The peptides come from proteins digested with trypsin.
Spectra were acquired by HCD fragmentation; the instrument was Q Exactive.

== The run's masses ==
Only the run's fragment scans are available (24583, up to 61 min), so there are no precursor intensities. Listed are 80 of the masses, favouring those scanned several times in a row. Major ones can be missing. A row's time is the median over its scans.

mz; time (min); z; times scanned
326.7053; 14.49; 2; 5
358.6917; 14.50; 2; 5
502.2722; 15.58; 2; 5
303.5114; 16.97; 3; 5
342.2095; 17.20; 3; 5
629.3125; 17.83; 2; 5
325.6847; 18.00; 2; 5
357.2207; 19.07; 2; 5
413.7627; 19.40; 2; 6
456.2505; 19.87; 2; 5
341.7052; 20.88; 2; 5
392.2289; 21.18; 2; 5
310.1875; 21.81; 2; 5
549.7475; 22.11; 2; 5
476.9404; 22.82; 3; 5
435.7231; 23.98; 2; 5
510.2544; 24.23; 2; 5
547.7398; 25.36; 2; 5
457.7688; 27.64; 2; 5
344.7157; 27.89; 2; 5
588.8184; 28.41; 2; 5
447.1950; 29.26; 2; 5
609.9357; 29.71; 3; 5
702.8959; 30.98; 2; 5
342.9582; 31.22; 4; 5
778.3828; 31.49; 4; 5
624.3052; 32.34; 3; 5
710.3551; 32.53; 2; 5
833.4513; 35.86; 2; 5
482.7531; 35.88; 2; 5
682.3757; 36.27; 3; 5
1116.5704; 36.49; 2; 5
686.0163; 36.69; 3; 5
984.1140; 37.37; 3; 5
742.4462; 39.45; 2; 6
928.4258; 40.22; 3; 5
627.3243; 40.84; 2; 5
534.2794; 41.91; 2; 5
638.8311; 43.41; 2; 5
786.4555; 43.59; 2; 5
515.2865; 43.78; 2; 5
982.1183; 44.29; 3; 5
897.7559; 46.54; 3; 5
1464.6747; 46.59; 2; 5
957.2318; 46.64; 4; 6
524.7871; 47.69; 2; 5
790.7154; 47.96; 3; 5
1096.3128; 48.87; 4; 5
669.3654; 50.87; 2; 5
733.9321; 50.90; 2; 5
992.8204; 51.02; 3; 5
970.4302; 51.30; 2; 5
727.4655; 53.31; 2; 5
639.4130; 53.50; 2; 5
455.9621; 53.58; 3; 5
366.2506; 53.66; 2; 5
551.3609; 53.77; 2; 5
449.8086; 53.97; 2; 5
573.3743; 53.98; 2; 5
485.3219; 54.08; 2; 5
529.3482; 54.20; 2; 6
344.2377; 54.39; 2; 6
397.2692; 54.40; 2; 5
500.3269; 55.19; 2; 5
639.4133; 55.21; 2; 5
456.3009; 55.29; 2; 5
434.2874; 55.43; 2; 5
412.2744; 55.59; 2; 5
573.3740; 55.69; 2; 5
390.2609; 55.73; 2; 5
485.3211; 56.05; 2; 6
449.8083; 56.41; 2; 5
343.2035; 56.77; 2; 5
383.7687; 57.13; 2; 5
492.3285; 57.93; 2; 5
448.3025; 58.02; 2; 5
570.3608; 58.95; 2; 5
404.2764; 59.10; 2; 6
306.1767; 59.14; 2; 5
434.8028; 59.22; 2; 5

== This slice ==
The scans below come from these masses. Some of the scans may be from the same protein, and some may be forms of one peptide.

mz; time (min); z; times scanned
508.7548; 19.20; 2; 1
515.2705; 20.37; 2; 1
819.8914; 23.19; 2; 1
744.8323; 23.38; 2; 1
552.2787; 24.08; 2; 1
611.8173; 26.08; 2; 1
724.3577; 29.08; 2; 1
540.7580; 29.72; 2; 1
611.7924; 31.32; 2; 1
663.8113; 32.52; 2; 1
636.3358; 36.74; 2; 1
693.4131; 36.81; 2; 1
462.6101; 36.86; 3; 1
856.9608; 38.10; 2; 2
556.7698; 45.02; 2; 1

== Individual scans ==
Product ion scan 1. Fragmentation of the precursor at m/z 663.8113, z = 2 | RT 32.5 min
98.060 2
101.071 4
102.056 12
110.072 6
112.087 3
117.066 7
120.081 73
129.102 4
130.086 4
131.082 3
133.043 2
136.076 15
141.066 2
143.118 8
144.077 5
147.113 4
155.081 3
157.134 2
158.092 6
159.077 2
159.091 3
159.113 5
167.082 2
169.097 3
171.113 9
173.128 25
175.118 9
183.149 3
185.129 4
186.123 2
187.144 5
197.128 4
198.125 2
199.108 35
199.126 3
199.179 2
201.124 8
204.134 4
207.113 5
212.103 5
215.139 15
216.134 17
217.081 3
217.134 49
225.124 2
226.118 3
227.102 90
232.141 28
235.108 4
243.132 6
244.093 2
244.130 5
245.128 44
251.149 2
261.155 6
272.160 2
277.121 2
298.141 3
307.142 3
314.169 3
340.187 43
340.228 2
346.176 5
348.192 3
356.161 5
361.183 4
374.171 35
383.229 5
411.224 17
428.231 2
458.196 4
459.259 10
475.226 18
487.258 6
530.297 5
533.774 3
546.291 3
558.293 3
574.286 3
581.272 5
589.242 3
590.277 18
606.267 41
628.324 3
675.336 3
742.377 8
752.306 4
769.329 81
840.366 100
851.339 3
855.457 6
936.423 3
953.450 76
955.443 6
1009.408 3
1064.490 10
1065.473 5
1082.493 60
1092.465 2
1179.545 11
Peptide: FPELAYMNEGR 0.99
Peaks accounted for: y7 = 840.366 | internal-PE = 227.102 | y6 = 769.329 | y8 = 953.450 | F immonium = 120.081 | y9 = 1082.493 | a2 = 217.134 | b2 = 245.128 | internal-PEL = 340.187 | y5 = 606.267 | internal-PE-28 = 199.108 | b3 = 374.171 | y2 = 232.141 | y10^2+ = 590.277 | y4 = 475.226 | internal-PELA = 411.224 | Y immonium = 136.076 | internal-EL-28 = 215.139 | E immonium = 102.056 | y10 = 1179.545 | a4 = 459.259 | y9-18 = 1064.490 | y1 = 175.118 | b4 = 487.258 | y1-17 = 158.092 | internal-EL = 243.132 | b3-18 = 356.161 | y10-18^2+ = 581.272 | a5 = 530.297 | internal-AY-28 = 207.113 | y9-17 = 1065.473 | a3 = 346.176 | internal-LA = 185.129 | y6-17 = 752.306 | y3 = 361.183 | internal-AY = 235.108 | y4-17 = 458.196 | R-17 immonium = 112.087 | internal-LAY = 348.192 | y5-17 = 589.242 | internal-PELAY = 574.286 | b5 = 558.293 | internal-ELA = 314.169 | y8-17 = 936.423 | internal-EL-18 = 225.124 | internal-LA-28 = 157.134 | internal-NE = 244.093

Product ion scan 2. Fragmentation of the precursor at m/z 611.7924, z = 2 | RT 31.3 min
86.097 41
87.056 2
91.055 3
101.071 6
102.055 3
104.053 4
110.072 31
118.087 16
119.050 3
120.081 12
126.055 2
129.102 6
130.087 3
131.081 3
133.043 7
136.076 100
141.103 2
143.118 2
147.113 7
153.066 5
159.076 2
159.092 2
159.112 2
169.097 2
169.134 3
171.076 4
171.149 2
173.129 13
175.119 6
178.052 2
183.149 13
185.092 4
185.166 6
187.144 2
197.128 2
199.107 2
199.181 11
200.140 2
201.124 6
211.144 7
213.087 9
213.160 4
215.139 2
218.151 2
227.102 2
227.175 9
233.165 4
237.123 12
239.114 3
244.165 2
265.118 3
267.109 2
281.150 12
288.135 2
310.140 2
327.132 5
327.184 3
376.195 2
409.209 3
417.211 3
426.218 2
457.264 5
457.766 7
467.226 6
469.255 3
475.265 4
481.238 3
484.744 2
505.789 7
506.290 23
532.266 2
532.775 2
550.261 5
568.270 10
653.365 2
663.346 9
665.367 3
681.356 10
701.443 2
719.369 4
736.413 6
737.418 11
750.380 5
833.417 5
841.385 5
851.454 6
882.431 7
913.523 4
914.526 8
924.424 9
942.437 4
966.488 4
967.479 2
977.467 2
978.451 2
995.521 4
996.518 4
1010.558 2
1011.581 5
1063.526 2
Peptide: SLEHTLC(+57.02)TYV 0.99
Peaks accounted for: Y immonium = 136.076 | L/I immonium = 86.097 | H immonium = 110.072 | y1 = 118.087 | a2 = 173.129 | internal-TY-28 = 237.123 | y2 = 281.150 | b6 = 681.356 | b5 = 568.270 | b6-18 = 663.346 | b8-18 = 924.424 | C(cam) immonium = 133.043 | b2 = 201.124 | b4 = 467.226 | b7 = 841.385 | b5-18 = 550.261 | b8 = 942.437 | internal-TY = 265.118 | internal-LEHT = 481.238 | internal-HT = 239.114 | E immonium = 102.055 | internal-EH = 267.109 | internal-TL-28 = 187.144 | internal-TL-18 = 197.128 | a6 = 653.365 | internal-TL = 215.139

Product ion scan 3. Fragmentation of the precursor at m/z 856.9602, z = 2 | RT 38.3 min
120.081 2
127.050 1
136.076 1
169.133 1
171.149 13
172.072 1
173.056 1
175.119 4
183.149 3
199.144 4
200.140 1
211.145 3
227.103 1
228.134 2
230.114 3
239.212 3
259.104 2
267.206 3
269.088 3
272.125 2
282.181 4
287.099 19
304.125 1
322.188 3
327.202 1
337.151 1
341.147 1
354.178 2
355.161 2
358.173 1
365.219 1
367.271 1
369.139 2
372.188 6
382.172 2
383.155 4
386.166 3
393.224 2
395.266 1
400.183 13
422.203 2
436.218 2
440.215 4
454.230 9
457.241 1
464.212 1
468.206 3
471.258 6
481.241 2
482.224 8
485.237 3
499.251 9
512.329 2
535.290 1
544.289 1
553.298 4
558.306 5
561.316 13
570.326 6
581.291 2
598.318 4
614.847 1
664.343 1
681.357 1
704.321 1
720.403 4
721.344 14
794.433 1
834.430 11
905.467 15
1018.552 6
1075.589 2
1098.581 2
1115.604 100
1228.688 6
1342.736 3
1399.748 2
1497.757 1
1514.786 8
Peptide: VVN(+0.98)GNLPLALC(+57.02)PAAFR 0.99
Peaks accounted for: y10 = 1115.604 | internal-N(+0.98)GN = 287.099 | y8 = 905.467 | y6 = 721.344 | y5 = 561.316 | a2 = 171.149 | internal-N(+0.98)GNL = 400.183 | y7 = 834.430 | y14 = 1514.786 | y11 = 1228.688 | y9 = 1018.552 | a6 = 570.326 | y10^2+ = 558.306 | b2 = 199.144 | b6 = 598.318 | y1 = 175.119 | internal-PLA = 282.181 | y12 = 1342.736 | internal-LP-28 = 183.149 | b5-17 = 468.206 | internal-VN(+0.98)GN = 386.166 | internal-LP = 211.145 | y2 = 322.188 | b5 = 485.237 | y10-17 = 1098.581 | y3 = 393.224 | b6-17 = 581.291 | internal-NL = 228.134 | y13 = 1399.748 | F immonium = 120.081 | internal-VN(+0.98)G = 272.125 | y5-17 = 544.289 | internal-LPLA = 395.266 | internal-NL-28 = 200.140 | y6-17 = 704.321 | internal-N(+0.98)G = 173.056 | a5 = 457.241 | y11^2+ = 614.847 | internal-GN = 172.072 | y14-17 = 1497.757

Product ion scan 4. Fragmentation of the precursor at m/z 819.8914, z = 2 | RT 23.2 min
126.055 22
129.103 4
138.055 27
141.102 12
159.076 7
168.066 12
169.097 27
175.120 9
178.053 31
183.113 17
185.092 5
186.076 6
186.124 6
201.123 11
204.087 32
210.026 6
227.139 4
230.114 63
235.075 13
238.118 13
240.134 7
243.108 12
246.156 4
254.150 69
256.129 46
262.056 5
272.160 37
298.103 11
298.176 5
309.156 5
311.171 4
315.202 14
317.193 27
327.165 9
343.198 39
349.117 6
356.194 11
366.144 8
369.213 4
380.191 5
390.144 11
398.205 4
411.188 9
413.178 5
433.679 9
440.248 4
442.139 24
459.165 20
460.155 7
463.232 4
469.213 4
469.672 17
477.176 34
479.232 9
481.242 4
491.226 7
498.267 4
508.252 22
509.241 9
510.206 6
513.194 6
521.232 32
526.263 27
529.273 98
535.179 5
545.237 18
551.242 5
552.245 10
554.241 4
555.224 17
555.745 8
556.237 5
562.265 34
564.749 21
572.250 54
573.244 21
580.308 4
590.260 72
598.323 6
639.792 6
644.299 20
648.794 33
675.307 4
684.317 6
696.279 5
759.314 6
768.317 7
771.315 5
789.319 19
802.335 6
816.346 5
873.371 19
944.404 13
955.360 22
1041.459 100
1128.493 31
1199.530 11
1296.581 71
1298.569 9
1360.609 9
Peptide: LSAAPASPAGGDDPDAAR 0.99
Peaks accounted for: y11 = 1041.459 | y5 = 529.273 | y14 = 1296.581 | b3-18 = 254.150 | internal-SAA = 230.114 | internal-PAS = 256.129 | b4 = 343.198 | b3 = 272.160 | y14^2+ = 648.794 | y11^2+ = 521.232 | y12 = 1128.493 | internal-AP = 169.097 | y3 = 317.193 | y12^2+ = 564.749 | y6 = 644.299 | y9 = 873.371 | b2-18 = 183.113 | a4 = 315.202 | internal-PAS-18 = 238.118 | y10 = 944.404 | internal-AP-28 = 141.102 | y13 = 1199.530 | b2 = 201.123 | internal-SAAP = 327.165 | y1 = 175.120 | y12-18^2+ = 555.745 | internal-SA = 159.076 | internal-AAP = 240.134 | y15^2+ = 684.317 | internal-PAGGDD = 513.194 | y14-18^2+ = 639.792 | b7 = 598.323 | y8 = 816.346 | y12-17^2+ = 556.237 | internal-SP = 185.092 | b7-18 = 580.308 | internal-AAPA = 311.171 | internal-PASPAG = 481.242 | b5 = 440.248 | y2 = 246.156 | y15-18^2+ = 675.307

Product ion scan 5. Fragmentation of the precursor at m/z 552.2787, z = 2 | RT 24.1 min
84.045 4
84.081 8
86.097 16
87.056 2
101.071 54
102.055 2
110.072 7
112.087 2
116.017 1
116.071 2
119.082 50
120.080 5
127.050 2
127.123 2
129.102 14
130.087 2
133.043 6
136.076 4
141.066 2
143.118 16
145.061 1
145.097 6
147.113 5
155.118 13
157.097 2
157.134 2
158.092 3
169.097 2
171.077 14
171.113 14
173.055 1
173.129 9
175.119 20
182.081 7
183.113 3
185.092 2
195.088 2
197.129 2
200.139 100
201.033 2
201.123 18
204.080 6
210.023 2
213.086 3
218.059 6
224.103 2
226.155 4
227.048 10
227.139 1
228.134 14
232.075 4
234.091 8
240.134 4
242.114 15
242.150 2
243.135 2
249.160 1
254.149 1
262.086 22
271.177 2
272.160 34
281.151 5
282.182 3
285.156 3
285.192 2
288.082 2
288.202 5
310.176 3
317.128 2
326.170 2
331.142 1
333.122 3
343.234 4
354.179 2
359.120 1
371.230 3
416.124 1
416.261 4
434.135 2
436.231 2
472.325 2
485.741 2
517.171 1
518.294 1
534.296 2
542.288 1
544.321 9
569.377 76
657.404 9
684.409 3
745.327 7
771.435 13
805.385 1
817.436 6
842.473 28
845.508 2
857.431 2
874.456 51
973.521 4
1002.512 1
Peptide: TC(+57.02)ASDPALLR 0.99
Peaks accounted for: y5 = 569.377 | y8 = 842.473 | b2 = 262.086 | y1 = 175.119 | L/I immonium = 86.097 | y7 = 771.435 | a2 = 234.091 | C(cam) immonium = 133.043 | y2 = 288.202 | b3 = 333.122 | y6 = 684.409 | y1-17 = 158.092 | internal-PAL = 282.182 | internal-C(+57.02)ASD = 434.135 | y4 = 472.325 | y2-17 = 271.177 | y5^2+ = 285.192 | R-17 immonium = 112.087 | b5-18 = 517.171 | y9 = 1002.512

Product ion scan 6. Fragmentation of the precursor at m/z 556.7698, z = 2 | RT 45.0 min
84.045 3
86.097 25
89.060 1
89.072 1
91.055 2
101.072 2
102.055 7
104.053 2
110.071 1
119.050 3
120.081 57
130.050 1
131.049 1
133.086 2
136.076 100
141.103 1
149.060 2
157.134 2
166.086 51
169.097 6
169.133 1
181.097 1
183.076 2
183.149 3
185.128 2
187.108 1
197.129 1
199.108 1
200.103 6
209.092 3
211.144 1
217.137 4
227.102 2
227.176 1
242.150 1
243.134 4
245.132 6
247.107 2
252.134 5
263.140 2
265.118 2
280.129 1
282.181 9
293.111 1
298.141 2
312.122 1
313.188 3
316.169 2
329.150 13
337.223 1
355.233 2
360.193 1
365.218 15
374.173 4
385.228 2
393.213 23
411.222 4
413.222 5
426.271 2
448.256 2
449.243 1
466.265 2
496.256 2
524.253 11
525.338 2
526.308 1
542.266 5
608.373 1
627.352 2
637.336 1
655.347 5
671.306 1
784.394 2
Peptide: EPALMLEYF 0.99
Peaks accounted for: Y immonium = 136.076 | F immonium = 120.081 | y1 = 166.086 | L/I immonium = 86.097 | b4-18 = 393.213 | y2 = 329.150 | b5-18 = 524.253 | internal-PAL = 282.181 | a1 = 102.055 | internal-PA = 169.097 | internal-LM = 245.132 | b6 = 655.347 | internal-PALM = 413.222 | b5 = 542.266 | internal-LE = 243.134 | b4 = 411.222 | internal-MLE = 374.173 | internal-LM-28 = 217.137 | E-18 immonium = 84.045 | b2-18 = 209.092 | internal-AL-28 = 157.134 | b2 = 227.102 | internal-EY-28 = 265.118 | b7 = 784.394 | internal-AL = 185.128 | b3 = 298.141 | internal-ALM = 316.169 | M immonium = 104.053 | a6 = 627.352 | internal-PALML = 526.308 | b6-18 = 637.336 | b3-18 = 280.129 | a2 = 199.108 | internal-EY = 293.111 | internal-PA-28 = 141.103

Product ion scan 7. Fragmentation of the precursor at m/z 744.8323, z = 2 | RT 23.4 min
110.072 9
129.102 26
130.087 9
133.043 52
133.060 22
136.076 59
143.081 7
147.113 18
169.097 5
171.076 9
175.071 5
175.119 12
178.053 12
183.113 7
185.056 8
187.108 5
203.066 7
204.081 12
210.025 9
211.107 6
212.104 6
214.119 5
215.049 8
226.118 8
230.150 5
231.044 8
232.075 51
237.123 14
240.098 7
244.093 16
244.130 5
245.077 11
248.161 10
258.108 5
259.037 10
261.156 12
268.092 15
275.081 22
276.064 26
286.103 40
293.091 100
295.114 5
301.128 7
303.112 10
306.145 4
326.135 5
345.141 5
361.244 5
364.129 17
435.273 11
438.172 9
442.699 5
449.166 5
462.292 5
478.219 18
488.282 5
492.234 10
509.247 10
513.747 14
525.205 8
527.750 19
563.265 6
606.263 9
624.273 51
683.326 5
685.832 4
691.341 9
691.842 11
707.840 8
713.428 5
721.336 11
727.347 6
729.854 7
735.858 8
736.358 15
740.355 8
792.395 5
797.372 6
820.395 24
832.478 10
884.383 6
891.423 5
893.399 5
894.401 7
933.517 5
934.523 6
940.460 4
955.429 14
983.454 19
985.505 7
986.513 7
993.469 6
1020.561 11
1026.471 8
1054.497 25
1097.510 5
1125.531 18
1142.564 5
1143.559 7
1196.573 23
Peptide: VSAGGHDPVYAAAC(+57.02)N 0.98
Peaks accounted for: y2 = 293.091 | Y immonium = 136.076 | C(cam) immonium = 133.043 | b7 = 624.273 | y2-17 = 276.064 | b11 = 1054.497 | b9 = 820.395 | b13 = 1196.573 | y1 = 133.060 | y2-18 = 275.081 | b11^2+ = 527.750 | b10 = 983.454 | b12 = 1125.531 | y3 = 364.129 | b8 = 721.336 | b6 = 509.247 | internal-AAC(+57.02) = 303.112 | b10^2+ = 492.234 | H immonium = 110.072 | b7-18 = 606.263 | b12^2+ = 563.265 | a9 = 792.395 | b2 = 187.108 | b2-18 = 169.097 | internal-AAA = 214.119 | a3 = 230.150 | internal-YAA = 306.145

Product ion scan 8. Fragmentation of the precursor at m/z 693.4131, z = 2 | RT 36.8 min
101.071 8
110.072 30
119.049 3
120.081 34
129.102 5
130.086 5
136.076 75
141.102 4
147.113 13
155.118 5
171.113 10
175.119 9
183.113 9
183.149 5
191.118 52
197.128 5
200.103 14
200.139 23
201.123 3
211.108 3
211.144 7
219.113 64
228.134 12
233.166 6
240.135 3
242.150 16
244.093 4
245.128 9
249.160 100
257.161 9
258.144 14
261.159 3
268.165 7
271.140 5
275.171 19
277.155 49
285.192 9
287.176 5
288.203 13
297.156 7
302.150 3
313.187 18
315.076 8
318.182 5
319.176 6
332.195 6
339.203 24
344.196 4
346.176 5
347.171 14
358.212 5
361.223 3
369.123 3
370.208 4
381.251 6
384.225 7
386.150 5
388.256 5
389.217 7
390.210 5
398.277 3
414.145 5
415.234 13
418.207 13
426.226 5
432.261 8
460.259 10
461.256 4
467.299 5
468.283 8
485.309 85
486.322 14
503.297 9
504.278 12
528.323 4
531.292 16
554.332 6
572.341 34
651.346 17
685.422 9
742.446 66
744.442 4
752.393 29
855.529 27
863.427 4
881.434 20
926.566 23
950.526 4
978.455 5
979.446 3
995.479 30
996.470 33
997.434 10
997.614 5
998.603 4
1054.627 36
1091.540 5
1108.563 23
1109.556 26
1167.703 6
Peptide: AFIGAALGLSPLQK 0.99
Peaks accounted for: y4 = 485.309 | y7 = 742.446 | b2 = 219.113 | a2 = 191.118 | y11 = 1054.627 | y5 = 572.341 | F immonium = 120.081 | y8 = 855.529 | internal-PLQ = 339.203 | y9 = 926.566 | y2 = 275.171 | internal-IGAA = 313.187 | internal-IGA = 242.150 | b6 = 531.292 | internal-GAA = 200.103 | y2-17 = 258.144 | y1 = 147.113 | b5 = 460.259 | y2-18 = 257.161 | y6 = 685.422 | a6 = 503.297 | y4-17 = 468.283 | a5 = 432.261 | Q immonium = 101.071 | b4 = 389.217 | y12 = 1167.703 | b3 = 332.195 | y5-18 = 554.332 | y1-18 = 129.102 | y3 = 388.256 | y1-17 = 130.086 | y4-18 = 467.299 | internal-FIG = 318.182 | a4 = 361.223

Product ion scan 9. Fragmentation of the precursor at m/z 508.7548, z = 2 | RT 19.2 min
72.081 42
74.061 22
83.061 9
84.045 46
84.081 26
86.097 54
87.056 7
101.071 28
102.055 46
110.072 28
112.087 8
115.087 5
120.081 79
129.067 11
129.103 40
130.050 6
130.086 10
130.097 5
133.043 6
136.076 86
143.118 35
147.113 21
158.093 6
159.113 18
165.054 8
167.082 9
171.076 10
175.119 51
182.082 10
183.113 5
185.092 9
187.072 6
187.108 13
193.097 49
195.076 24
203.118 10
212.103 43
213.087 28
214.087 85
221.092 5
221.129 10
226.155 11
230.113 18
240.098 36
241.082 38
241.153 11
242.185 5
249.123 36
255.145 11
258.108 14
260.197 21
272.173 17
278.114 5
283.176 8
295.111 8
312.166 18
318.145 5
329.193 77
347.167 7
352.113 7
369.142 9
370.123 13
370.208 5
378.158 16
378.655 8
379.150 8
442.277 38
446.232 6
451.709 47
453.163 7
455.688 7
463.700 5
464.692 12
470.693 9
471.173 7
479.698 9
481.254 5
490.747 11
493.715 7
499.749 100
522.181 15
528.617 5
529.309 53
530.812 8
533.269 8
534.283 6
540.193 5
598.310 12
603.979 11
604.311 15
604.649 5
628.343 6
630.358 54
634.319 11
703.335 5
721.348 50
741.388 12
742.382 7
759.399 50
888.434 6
Peptide: QEETSLGPR 0.99
Peaks accounted for: parent-18^2+ = 499.749 | y3 = 329.193 | L/I immonium = 86.097 | y6 = 630.358 | y5 = 529.309 | y1 = 175.119 | y7 = 759.399 | E immonium = 102.055 | E-18 immonium = 84.045 | b2-17 = 241.082 | y4 = 442.277 | b2-18 = 240.098 | a1 = 101.071 | T immonium = 74.061 | a2 = 230.113 | y3-17 = 312.166 | y2 = 272.173 | b2 = 258.108 | b3-17 = 370.123 | y7-18 = 741.388 | y2-17 = 255.145 | b3-18 = 369.142 | R-17 immonium = 112.087 | b4-17 = 471.173 | y8 = 888.434 | y1-17 = 158.093

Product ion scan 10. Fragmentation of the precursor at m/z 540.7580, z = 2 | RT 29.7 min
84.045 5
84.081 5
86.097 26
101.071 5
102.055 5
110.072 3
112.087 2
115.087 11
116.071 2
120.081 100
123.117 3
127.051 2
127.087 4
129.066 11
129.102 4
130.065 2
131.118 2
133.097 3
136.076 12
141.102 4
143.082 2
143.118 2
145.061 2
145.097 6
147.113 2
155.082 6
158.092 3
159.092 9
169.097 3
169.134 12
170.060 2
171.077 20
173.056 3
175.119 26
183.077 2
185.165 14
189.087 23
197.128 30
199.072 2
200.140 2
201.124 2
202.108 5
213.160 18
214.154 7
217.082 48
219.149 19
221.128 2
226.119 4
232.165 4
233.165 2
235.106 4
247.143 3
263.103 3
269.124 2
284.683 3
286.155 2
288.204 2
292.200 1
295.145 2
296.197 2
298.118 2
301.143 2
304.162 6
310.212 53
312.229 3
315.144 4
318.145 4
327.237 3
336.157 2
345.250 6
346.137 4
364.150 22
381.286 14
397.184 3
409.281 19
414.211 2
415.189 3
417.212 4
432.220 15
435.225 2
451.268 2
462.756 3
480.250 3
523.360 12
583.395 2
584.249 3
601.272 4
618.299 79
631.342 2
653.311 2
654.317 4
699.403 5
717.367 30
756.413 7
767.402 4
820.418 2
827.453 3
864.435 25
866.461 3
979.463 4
Peptide: TDFVWQER 0.99
Peaks accounted for: F immonium = 120.081 | y4 = 618.299 | b2 = 217.082 | y5 = 717.367 | y1 = 175.119 | y6 = 864.435 | a2 = 189.087 | b3 = 364.150 | internal-FV-28 = 219.149 | y3 = 432.220 | W immonium = 159.092 | y2 = 304.162 | E immonium = 102.055 | E-18 immonium = 84.045 | Q immonium = 101.071 | y4-17 = 601.272 | internal-WQ = 315.144 | y7 = 979.463 | b3-18 = 346.137 | internal-DF-28 = 235.106 | y3-17 = 415.189 | internal-DF = 263.103 | internal-FV = 247.143 | y1-17 = 158.092 | y3-18 = 414.211 | internal-VW = 286.155 | b2-18 = 199.072 | R-17 immonium = 112.087 | a3 = 336.157 | y4-17^2+ = 301.143

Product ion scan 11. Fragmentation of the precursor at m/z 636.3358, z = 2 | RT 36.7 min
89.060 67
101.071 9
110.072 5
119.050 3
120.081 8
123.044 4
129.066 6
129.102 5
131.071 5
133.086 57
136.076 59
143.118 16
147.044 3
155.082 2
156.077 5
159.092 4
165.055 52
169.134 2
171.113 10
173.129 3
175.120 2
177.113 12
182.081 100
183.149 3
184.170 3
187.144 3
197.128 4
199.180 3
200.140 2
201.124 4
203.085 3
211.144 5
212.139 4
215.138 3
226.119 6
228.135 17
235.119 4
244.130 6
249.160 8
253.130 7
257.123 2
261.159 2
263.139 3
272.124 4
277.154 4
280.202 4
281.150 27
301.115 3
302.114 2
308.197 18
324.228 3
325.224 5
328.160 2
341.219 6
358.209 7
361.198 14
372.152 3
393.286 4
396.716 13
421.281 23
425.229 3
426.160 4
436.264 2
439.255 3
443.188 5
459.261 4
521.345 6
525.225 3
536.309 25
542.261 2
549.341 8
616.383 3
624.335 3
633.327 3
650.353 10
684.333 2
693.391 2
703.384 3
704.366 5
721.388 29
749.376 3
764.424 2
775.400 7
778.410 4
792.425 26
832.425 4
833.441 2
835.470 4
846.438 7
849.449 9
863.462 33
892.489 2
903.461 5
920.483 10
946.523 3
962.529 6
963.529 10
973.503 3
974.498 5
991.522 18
Peptide: GAPPLLDNAAAVY 0.99
Peaks accounted for: y1 = 182.081 | Y immonium = 136.076 | y2 = 281.150 | internal-PPLLD = 536.309 | internal-PPLL = 421.281 | internal-PPL = 308.197 | b11 = 991.522 | b10 = 920.483 | internal-PPLLDN = 650.353 | a11 = 963.529 | b9 = 849.449 | a2 = 101.071 | b6 = 549.341 | b3 = 226.119 | a6 = 521.345 | b2 = 129.066 | b10-17 = 903.461 | b11-17 = 974.498 | b9-17 = 832.425 | b8 = 778.410 | internal-DNAA = 372.152 | b11-18 = 973.503 | internal-DNA = 301.115 | internal-PLL = 324.228 | internal-PLLDNA = 624.335 | internal-PLLD = 439.255 | y2-18 = 263.139 | a10 = 892.489 | internal-NAA = 257.123 | internal-NAAA = 328.160

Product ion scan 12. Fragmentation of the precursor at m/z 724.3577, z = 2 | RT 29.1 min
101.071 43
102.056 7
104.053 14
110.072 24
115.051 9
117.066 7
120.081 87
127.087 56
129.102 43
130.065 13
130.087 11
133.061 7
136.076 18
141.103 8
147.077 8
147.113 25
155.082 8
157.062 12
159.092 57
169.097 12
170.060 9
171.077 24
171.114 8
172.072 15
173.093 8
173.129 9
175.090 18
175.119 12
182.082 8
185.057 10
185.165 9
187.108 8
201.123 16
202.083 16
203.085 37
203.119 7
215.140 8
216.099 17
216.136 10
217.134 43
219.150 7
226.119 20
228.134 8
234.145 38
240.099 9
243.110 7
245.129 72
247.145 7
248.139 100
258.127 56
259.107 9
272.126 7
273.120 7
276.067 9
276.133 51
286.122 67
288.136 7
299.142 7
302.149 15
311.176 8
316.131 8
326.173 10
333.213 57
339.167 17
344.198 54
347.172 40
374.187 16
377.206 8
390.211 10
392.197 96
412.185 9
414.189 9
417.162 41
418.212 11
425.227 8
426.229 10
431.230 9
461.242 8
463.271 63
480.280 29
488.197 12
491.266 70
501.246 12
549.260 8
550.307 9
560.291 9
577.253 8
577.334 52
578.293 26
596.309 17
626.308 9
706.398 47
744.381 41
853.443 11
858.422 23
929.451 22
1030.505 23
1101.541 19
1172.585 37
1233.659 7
Peptide: (+57.02)-AFAATANPWASQR 0.65
Peaks accounted for: a2 = 248.139 | F immonium = 120.081 | W immonium = 159.092 | b2-18 = 258.127 | b2 = 276.133 | a1 = 101.071 | y6 = 744.381 | b3 = 347.172 | y11 = 1172.585 | y9 = 1030.505 | y7 = 858.422 | y8 = 929.451 | y10 = 1101.541 | b5-18 = 501.246 | y1 = 175.119 | b4 = 418.212 | y3 = 390.211 | y4 = 461.242

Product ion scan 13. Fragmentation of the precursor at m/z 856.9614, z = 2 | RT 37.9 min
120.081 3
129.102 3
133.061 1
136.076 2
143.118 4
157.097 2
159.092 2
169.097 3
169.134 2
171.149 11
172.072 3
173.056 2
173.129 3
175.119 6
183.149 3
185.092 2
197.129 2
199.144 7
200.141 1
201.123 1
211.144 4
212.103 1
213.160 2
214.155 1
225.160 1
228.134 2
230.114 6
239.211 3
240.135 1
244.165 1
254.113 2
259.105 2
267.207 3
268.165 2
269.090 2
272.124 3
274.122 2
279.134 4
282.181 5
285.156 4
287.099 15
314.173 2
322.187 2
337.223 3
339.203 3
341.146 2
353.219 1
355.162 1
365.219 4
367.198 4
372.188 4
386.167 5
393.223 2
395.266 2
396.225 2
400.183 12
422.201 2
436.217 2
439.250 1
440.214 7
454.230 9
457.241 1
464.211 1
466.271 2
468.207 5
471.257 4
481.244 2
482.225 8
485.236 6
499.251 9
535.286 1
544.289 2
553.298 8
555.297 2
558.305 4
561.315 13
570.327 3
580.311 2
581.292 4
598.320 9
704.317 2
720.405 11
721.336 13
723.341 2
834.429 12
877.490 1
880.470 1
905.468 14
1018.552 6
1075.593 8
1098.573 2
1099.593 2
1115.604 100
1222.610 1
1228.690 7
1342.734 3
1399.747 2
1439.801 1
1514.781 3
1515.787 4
Same precursor as scan 3 and at about the same time. Shared peaks include that scan's y8, y9, y10, y10^2+, y11, y12, y13 and y14.
Peptide: VVN(+0.98)GNLPLALC(+57.02)PAAFR 0.99
Peaks accounted for: y10 = 1115.604 | internal-N(+0.98)GN = 287.099 | y8 = 905.468 | y5 = 561.315 | internal-N(+0.98)GNL = 400.183 | y7 = 834.429 | a2 = 171.149 | b6 = 598.320 | y11 = 1228.690 | b2 = 199.144 | y9 = 1018.552 | b5 = 485.236 | y1 = 175.119 | internal-VN(+0.98)GN = 386.167 | internal-PLA = 282.181 | b5-17 = 468.207 | internal-GNL = 285.156 | y10^2+ = 558.305 | b6-17 = 581.292 | internal-LP = 211.144 | y14 isotope = 1515.787 | internal-LP-28 = 183.149 | a6 = 570.327 | y14 = 1514.781 | F immonium = 120.081 | y12 = 1342.734 | internal-GN = 172.072 | internal-VN(+0.98)G = 272.124 | internal-PA = 169.097 | y2 = 322.187 | b3 = 314.173 | y5-17 = 544.289 | y13 = 1399.747 | internal-PLALC(+57.02) = 555.297 | y10-17 = 1098.573 | y3 = 393.223 | internal-LPLA = 395.266 | internal-LC(+57.02) = 274.122 | internal-NL = 228.134 | internal-N(+0.98)G = 173.056 | y6-17 = 704.317 | b6-18 = 580.311 | internal-PAA = 240.135 | a5 = 457.241 | internal-NL-28 = 200.141

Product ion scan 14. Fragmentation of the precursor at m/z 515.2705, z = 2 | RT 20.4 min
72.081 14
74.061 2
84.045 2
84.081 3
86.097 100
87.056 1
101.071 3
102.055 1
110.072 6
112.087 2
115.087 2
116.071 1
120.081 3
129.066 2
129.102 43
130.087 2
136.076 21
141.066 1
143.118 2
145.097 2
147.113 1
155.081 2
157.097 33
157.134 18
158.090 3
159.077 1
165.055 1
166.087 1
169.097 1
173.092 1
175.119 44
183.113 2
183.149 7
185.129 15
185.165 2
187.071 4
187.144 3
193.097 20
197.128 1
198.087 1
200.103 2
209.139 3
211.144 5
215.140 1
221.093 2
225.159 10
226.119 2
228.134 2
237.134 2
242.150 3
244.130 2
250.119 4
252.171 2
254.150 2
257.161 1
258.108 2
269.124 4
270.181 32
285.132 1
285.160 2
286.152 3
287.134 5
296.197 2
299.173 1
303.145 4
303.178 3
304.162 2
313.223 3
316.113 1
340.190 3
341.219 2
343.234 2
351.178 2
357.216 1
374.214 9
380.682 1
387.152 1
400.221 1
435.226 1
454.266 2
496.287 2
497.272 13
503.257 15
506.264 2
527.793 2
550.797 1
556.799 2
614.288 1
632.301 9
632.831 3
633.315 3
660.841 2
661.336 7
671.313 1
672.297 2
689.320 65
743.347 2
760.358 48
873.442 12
Peptide: GVLAGEEAQR 0.99
Peaks accounted for: L/I immonium = 86.097 | y6 = 689.320 | y7 = 760.358 | y1 = 175.119 | a2 = 129.102 | b2 = 157.097 | b3 = 270.181 | internal-LA-28 = 157.134 | internal-LA = 185.129 | y4 = 503.257 | V immonium = 72.081 | y8 = 873.442 | y3 = 374.214 | y5 = 632.301 | internal-GE = 187.071 | y2-17 = 286.152 | Q immonium = 101.071 | y2 = 303.178 | internal-LAG = 242.150 | y1-17 = 158.090 | a4 = 313.223 | R-17 immonium = 112.087 | y6-17 = 672.297 | parent-18^2+ = 506.264 | b4 = 341.219 | internal-AQ = 200.103 | E-18 immonium = 84.045 | b3-18 = 252.171 | internal-AGE = 258.108 | internal-AG = 129.066 | E immonium = 102.055 | internal-GE-28 = 159.077 | internal-AGEE = 387.152 | y6-18 = 671.313 | y5-18 = 614.288 | internal-GEE = 316.113 | y7^2+ = 380.682

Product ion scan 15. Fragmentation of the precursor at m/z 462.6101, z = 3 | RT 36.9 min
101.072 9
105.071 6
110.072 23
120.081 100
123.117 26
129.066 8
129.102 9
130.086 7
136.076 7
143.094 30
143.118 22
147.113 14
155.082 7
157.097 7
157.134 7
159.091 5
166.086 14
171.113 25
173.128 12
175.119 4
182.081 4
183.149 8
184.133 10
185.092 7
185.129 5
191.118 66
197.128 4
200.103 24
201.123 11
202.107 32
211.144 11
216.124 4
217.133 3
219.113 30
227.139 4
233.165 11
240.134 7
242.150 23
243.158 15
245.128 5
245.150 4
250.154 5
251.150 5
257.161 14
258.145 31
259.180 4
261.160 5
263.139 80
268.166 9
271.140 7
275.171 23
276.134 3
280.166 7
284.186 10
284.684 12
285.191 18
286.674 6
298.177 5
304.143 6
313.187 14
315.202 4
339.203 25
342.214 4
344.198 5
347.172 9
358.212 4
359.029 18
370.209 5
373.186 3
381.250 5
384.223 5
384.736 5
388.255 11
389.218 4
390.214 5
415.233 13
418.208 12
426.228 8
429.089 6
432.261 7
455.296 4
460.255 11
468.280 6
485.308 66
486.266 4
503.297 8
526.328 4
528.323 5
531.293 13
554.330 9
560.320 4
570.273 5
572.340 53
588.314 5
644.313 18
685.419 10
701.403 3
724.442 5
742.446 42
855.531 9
Same neutral mass as scan 8, in a different charge state and at about the same time. Recurring here: that scan's y1, y2, y3, y4, y5, y6, y7 and y8.
Peptide: AFIGAALGLSPLQK 0.99
Peaks accounted for: F immonium = 120.081 | a2 = 191.118 | y4 = 485.308 | y5 = 572.340 | y7 = 742.446 | y2-17 = 258.145 | b2 = 219.113 | internal-PLQ = 339.203 | internal-GAA = 200.103 | y2 = 275.171 | internal-IGA = 242.150 | y4^2+ = 243.158 | y2-18 = 257.161 | internal-IGAA = 313.187 | y1 = 147.113 | b6 = 531.293 | y3 = 388.255 | b5 = 460.255 | y6 = 685.419 | y1-18 = 129.102 | Q immonium = 101.072 | y5-18 = 554.330 | y8 = 855.531 | a6 = 503.297 | internal-LSP-18 = 280.166 | y1-17 = 130.086 | a5 = 432.261 | y4-17 = 468.280 | y5^2+ = 286.674 | y7-18 = 724.442 | internal-LSP = 298.177 | b4 = 389.218 | b8 = 701.403

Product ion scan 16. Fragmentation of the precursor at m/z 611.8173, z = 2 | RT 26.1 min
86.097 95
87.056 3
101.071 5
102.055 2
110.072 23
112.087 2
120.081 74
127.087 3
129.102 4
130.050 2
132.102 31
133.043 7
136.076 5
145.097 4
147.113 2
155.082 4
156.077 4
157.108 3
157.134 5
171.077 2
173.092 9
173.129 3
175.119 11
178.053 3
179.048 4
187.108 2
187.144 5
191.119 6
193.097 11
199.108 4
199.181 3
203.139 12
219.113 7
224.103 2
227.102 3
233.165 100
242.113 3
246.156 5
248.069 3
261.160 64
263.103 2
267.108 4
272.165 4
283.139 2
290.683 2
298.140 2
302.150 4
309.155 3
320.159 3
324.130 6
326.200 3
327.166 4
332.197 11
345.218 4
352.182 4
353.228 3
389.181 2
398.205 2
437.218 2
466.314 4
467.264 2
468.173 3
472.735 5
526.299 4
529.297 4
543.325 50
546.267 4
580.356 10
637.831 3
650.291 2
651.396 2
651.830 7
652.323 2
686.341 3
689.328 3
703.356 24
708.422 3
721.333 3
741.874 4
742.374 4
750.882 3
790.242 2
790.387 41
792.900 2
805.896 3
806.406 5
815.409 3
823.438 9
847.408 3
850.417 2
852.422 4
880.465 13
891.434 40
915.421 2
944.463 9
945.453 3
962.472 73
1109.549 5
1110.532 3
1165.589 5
Peptide: LFATSC(+57.02)PTVAR 0.99
Peaks accounted for: a2 = 233.165 | L/I immonium = 86.097 | F immonium = 120.081 | y9 = 962.472 | b2 = 261.160 | y5 = 543.325 | y7 = 790.387 | y8 = 891.434 | y6 = 703.356 | y1 = 175.119 | b3 = 332.197 | internal-AT = 173.092 | y9-18 = 944.463 | C(cam) immonium = 133.043 | internal-FA = 219.113 | internal-FA-28 = 191.119 | y2 = 246.156 | y10 = 1109.549 | y9-18^2+ = 472.735 | internal-FAT-18 = 302.150 | y6^2+ = 352.182 | internal-PT = 199.108 | y5-17 = 526.299 | internal-AT-28 = 145.097 | internal-AT-18 = 155.082 | y5^2+ = 272.165 | y10-18^2+ = 546.267 | y9-17 = 945.453 | internal-FAT = 320.159 | internal-SC(+57.02) = 248.069 | y1-18 = 157.108 | R-17 immonium = 112.087 | y8-18^2+ = 437.218

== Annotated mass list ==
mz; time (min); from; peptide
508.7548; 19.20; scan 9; QEETSLGPR
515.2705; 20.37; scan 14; GVLAGEEAQR
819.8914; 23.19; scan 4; LSAAPASPAGGDDPDAAR
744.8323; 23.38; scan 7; VSAGGHDPVYAAAC(+57.02)N
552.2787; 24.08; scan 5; TC(+57.02)ASDPALLR
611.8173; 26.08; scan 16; LFATSC(+57.02)PTVAR
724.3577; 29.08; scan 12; (+57.02)-AFAATANPWASQR (uncertain)
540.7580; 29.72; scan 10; TDFVWQER
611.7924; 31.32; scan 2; SLEHTLC(+57.02)TYV
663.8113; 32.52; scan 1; FPELAYMNEGR
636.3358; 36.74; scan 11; GAPPLLDNAAAVY
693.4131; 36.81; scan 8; AFIGAALGLSPLQK
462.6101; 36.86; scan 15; AFIGAALGLSPLQK
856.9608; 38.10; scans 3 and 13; VVN(+0.98)GNLPLALC(+57.02)PAAFR
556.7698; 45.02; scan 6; EPALMLEYF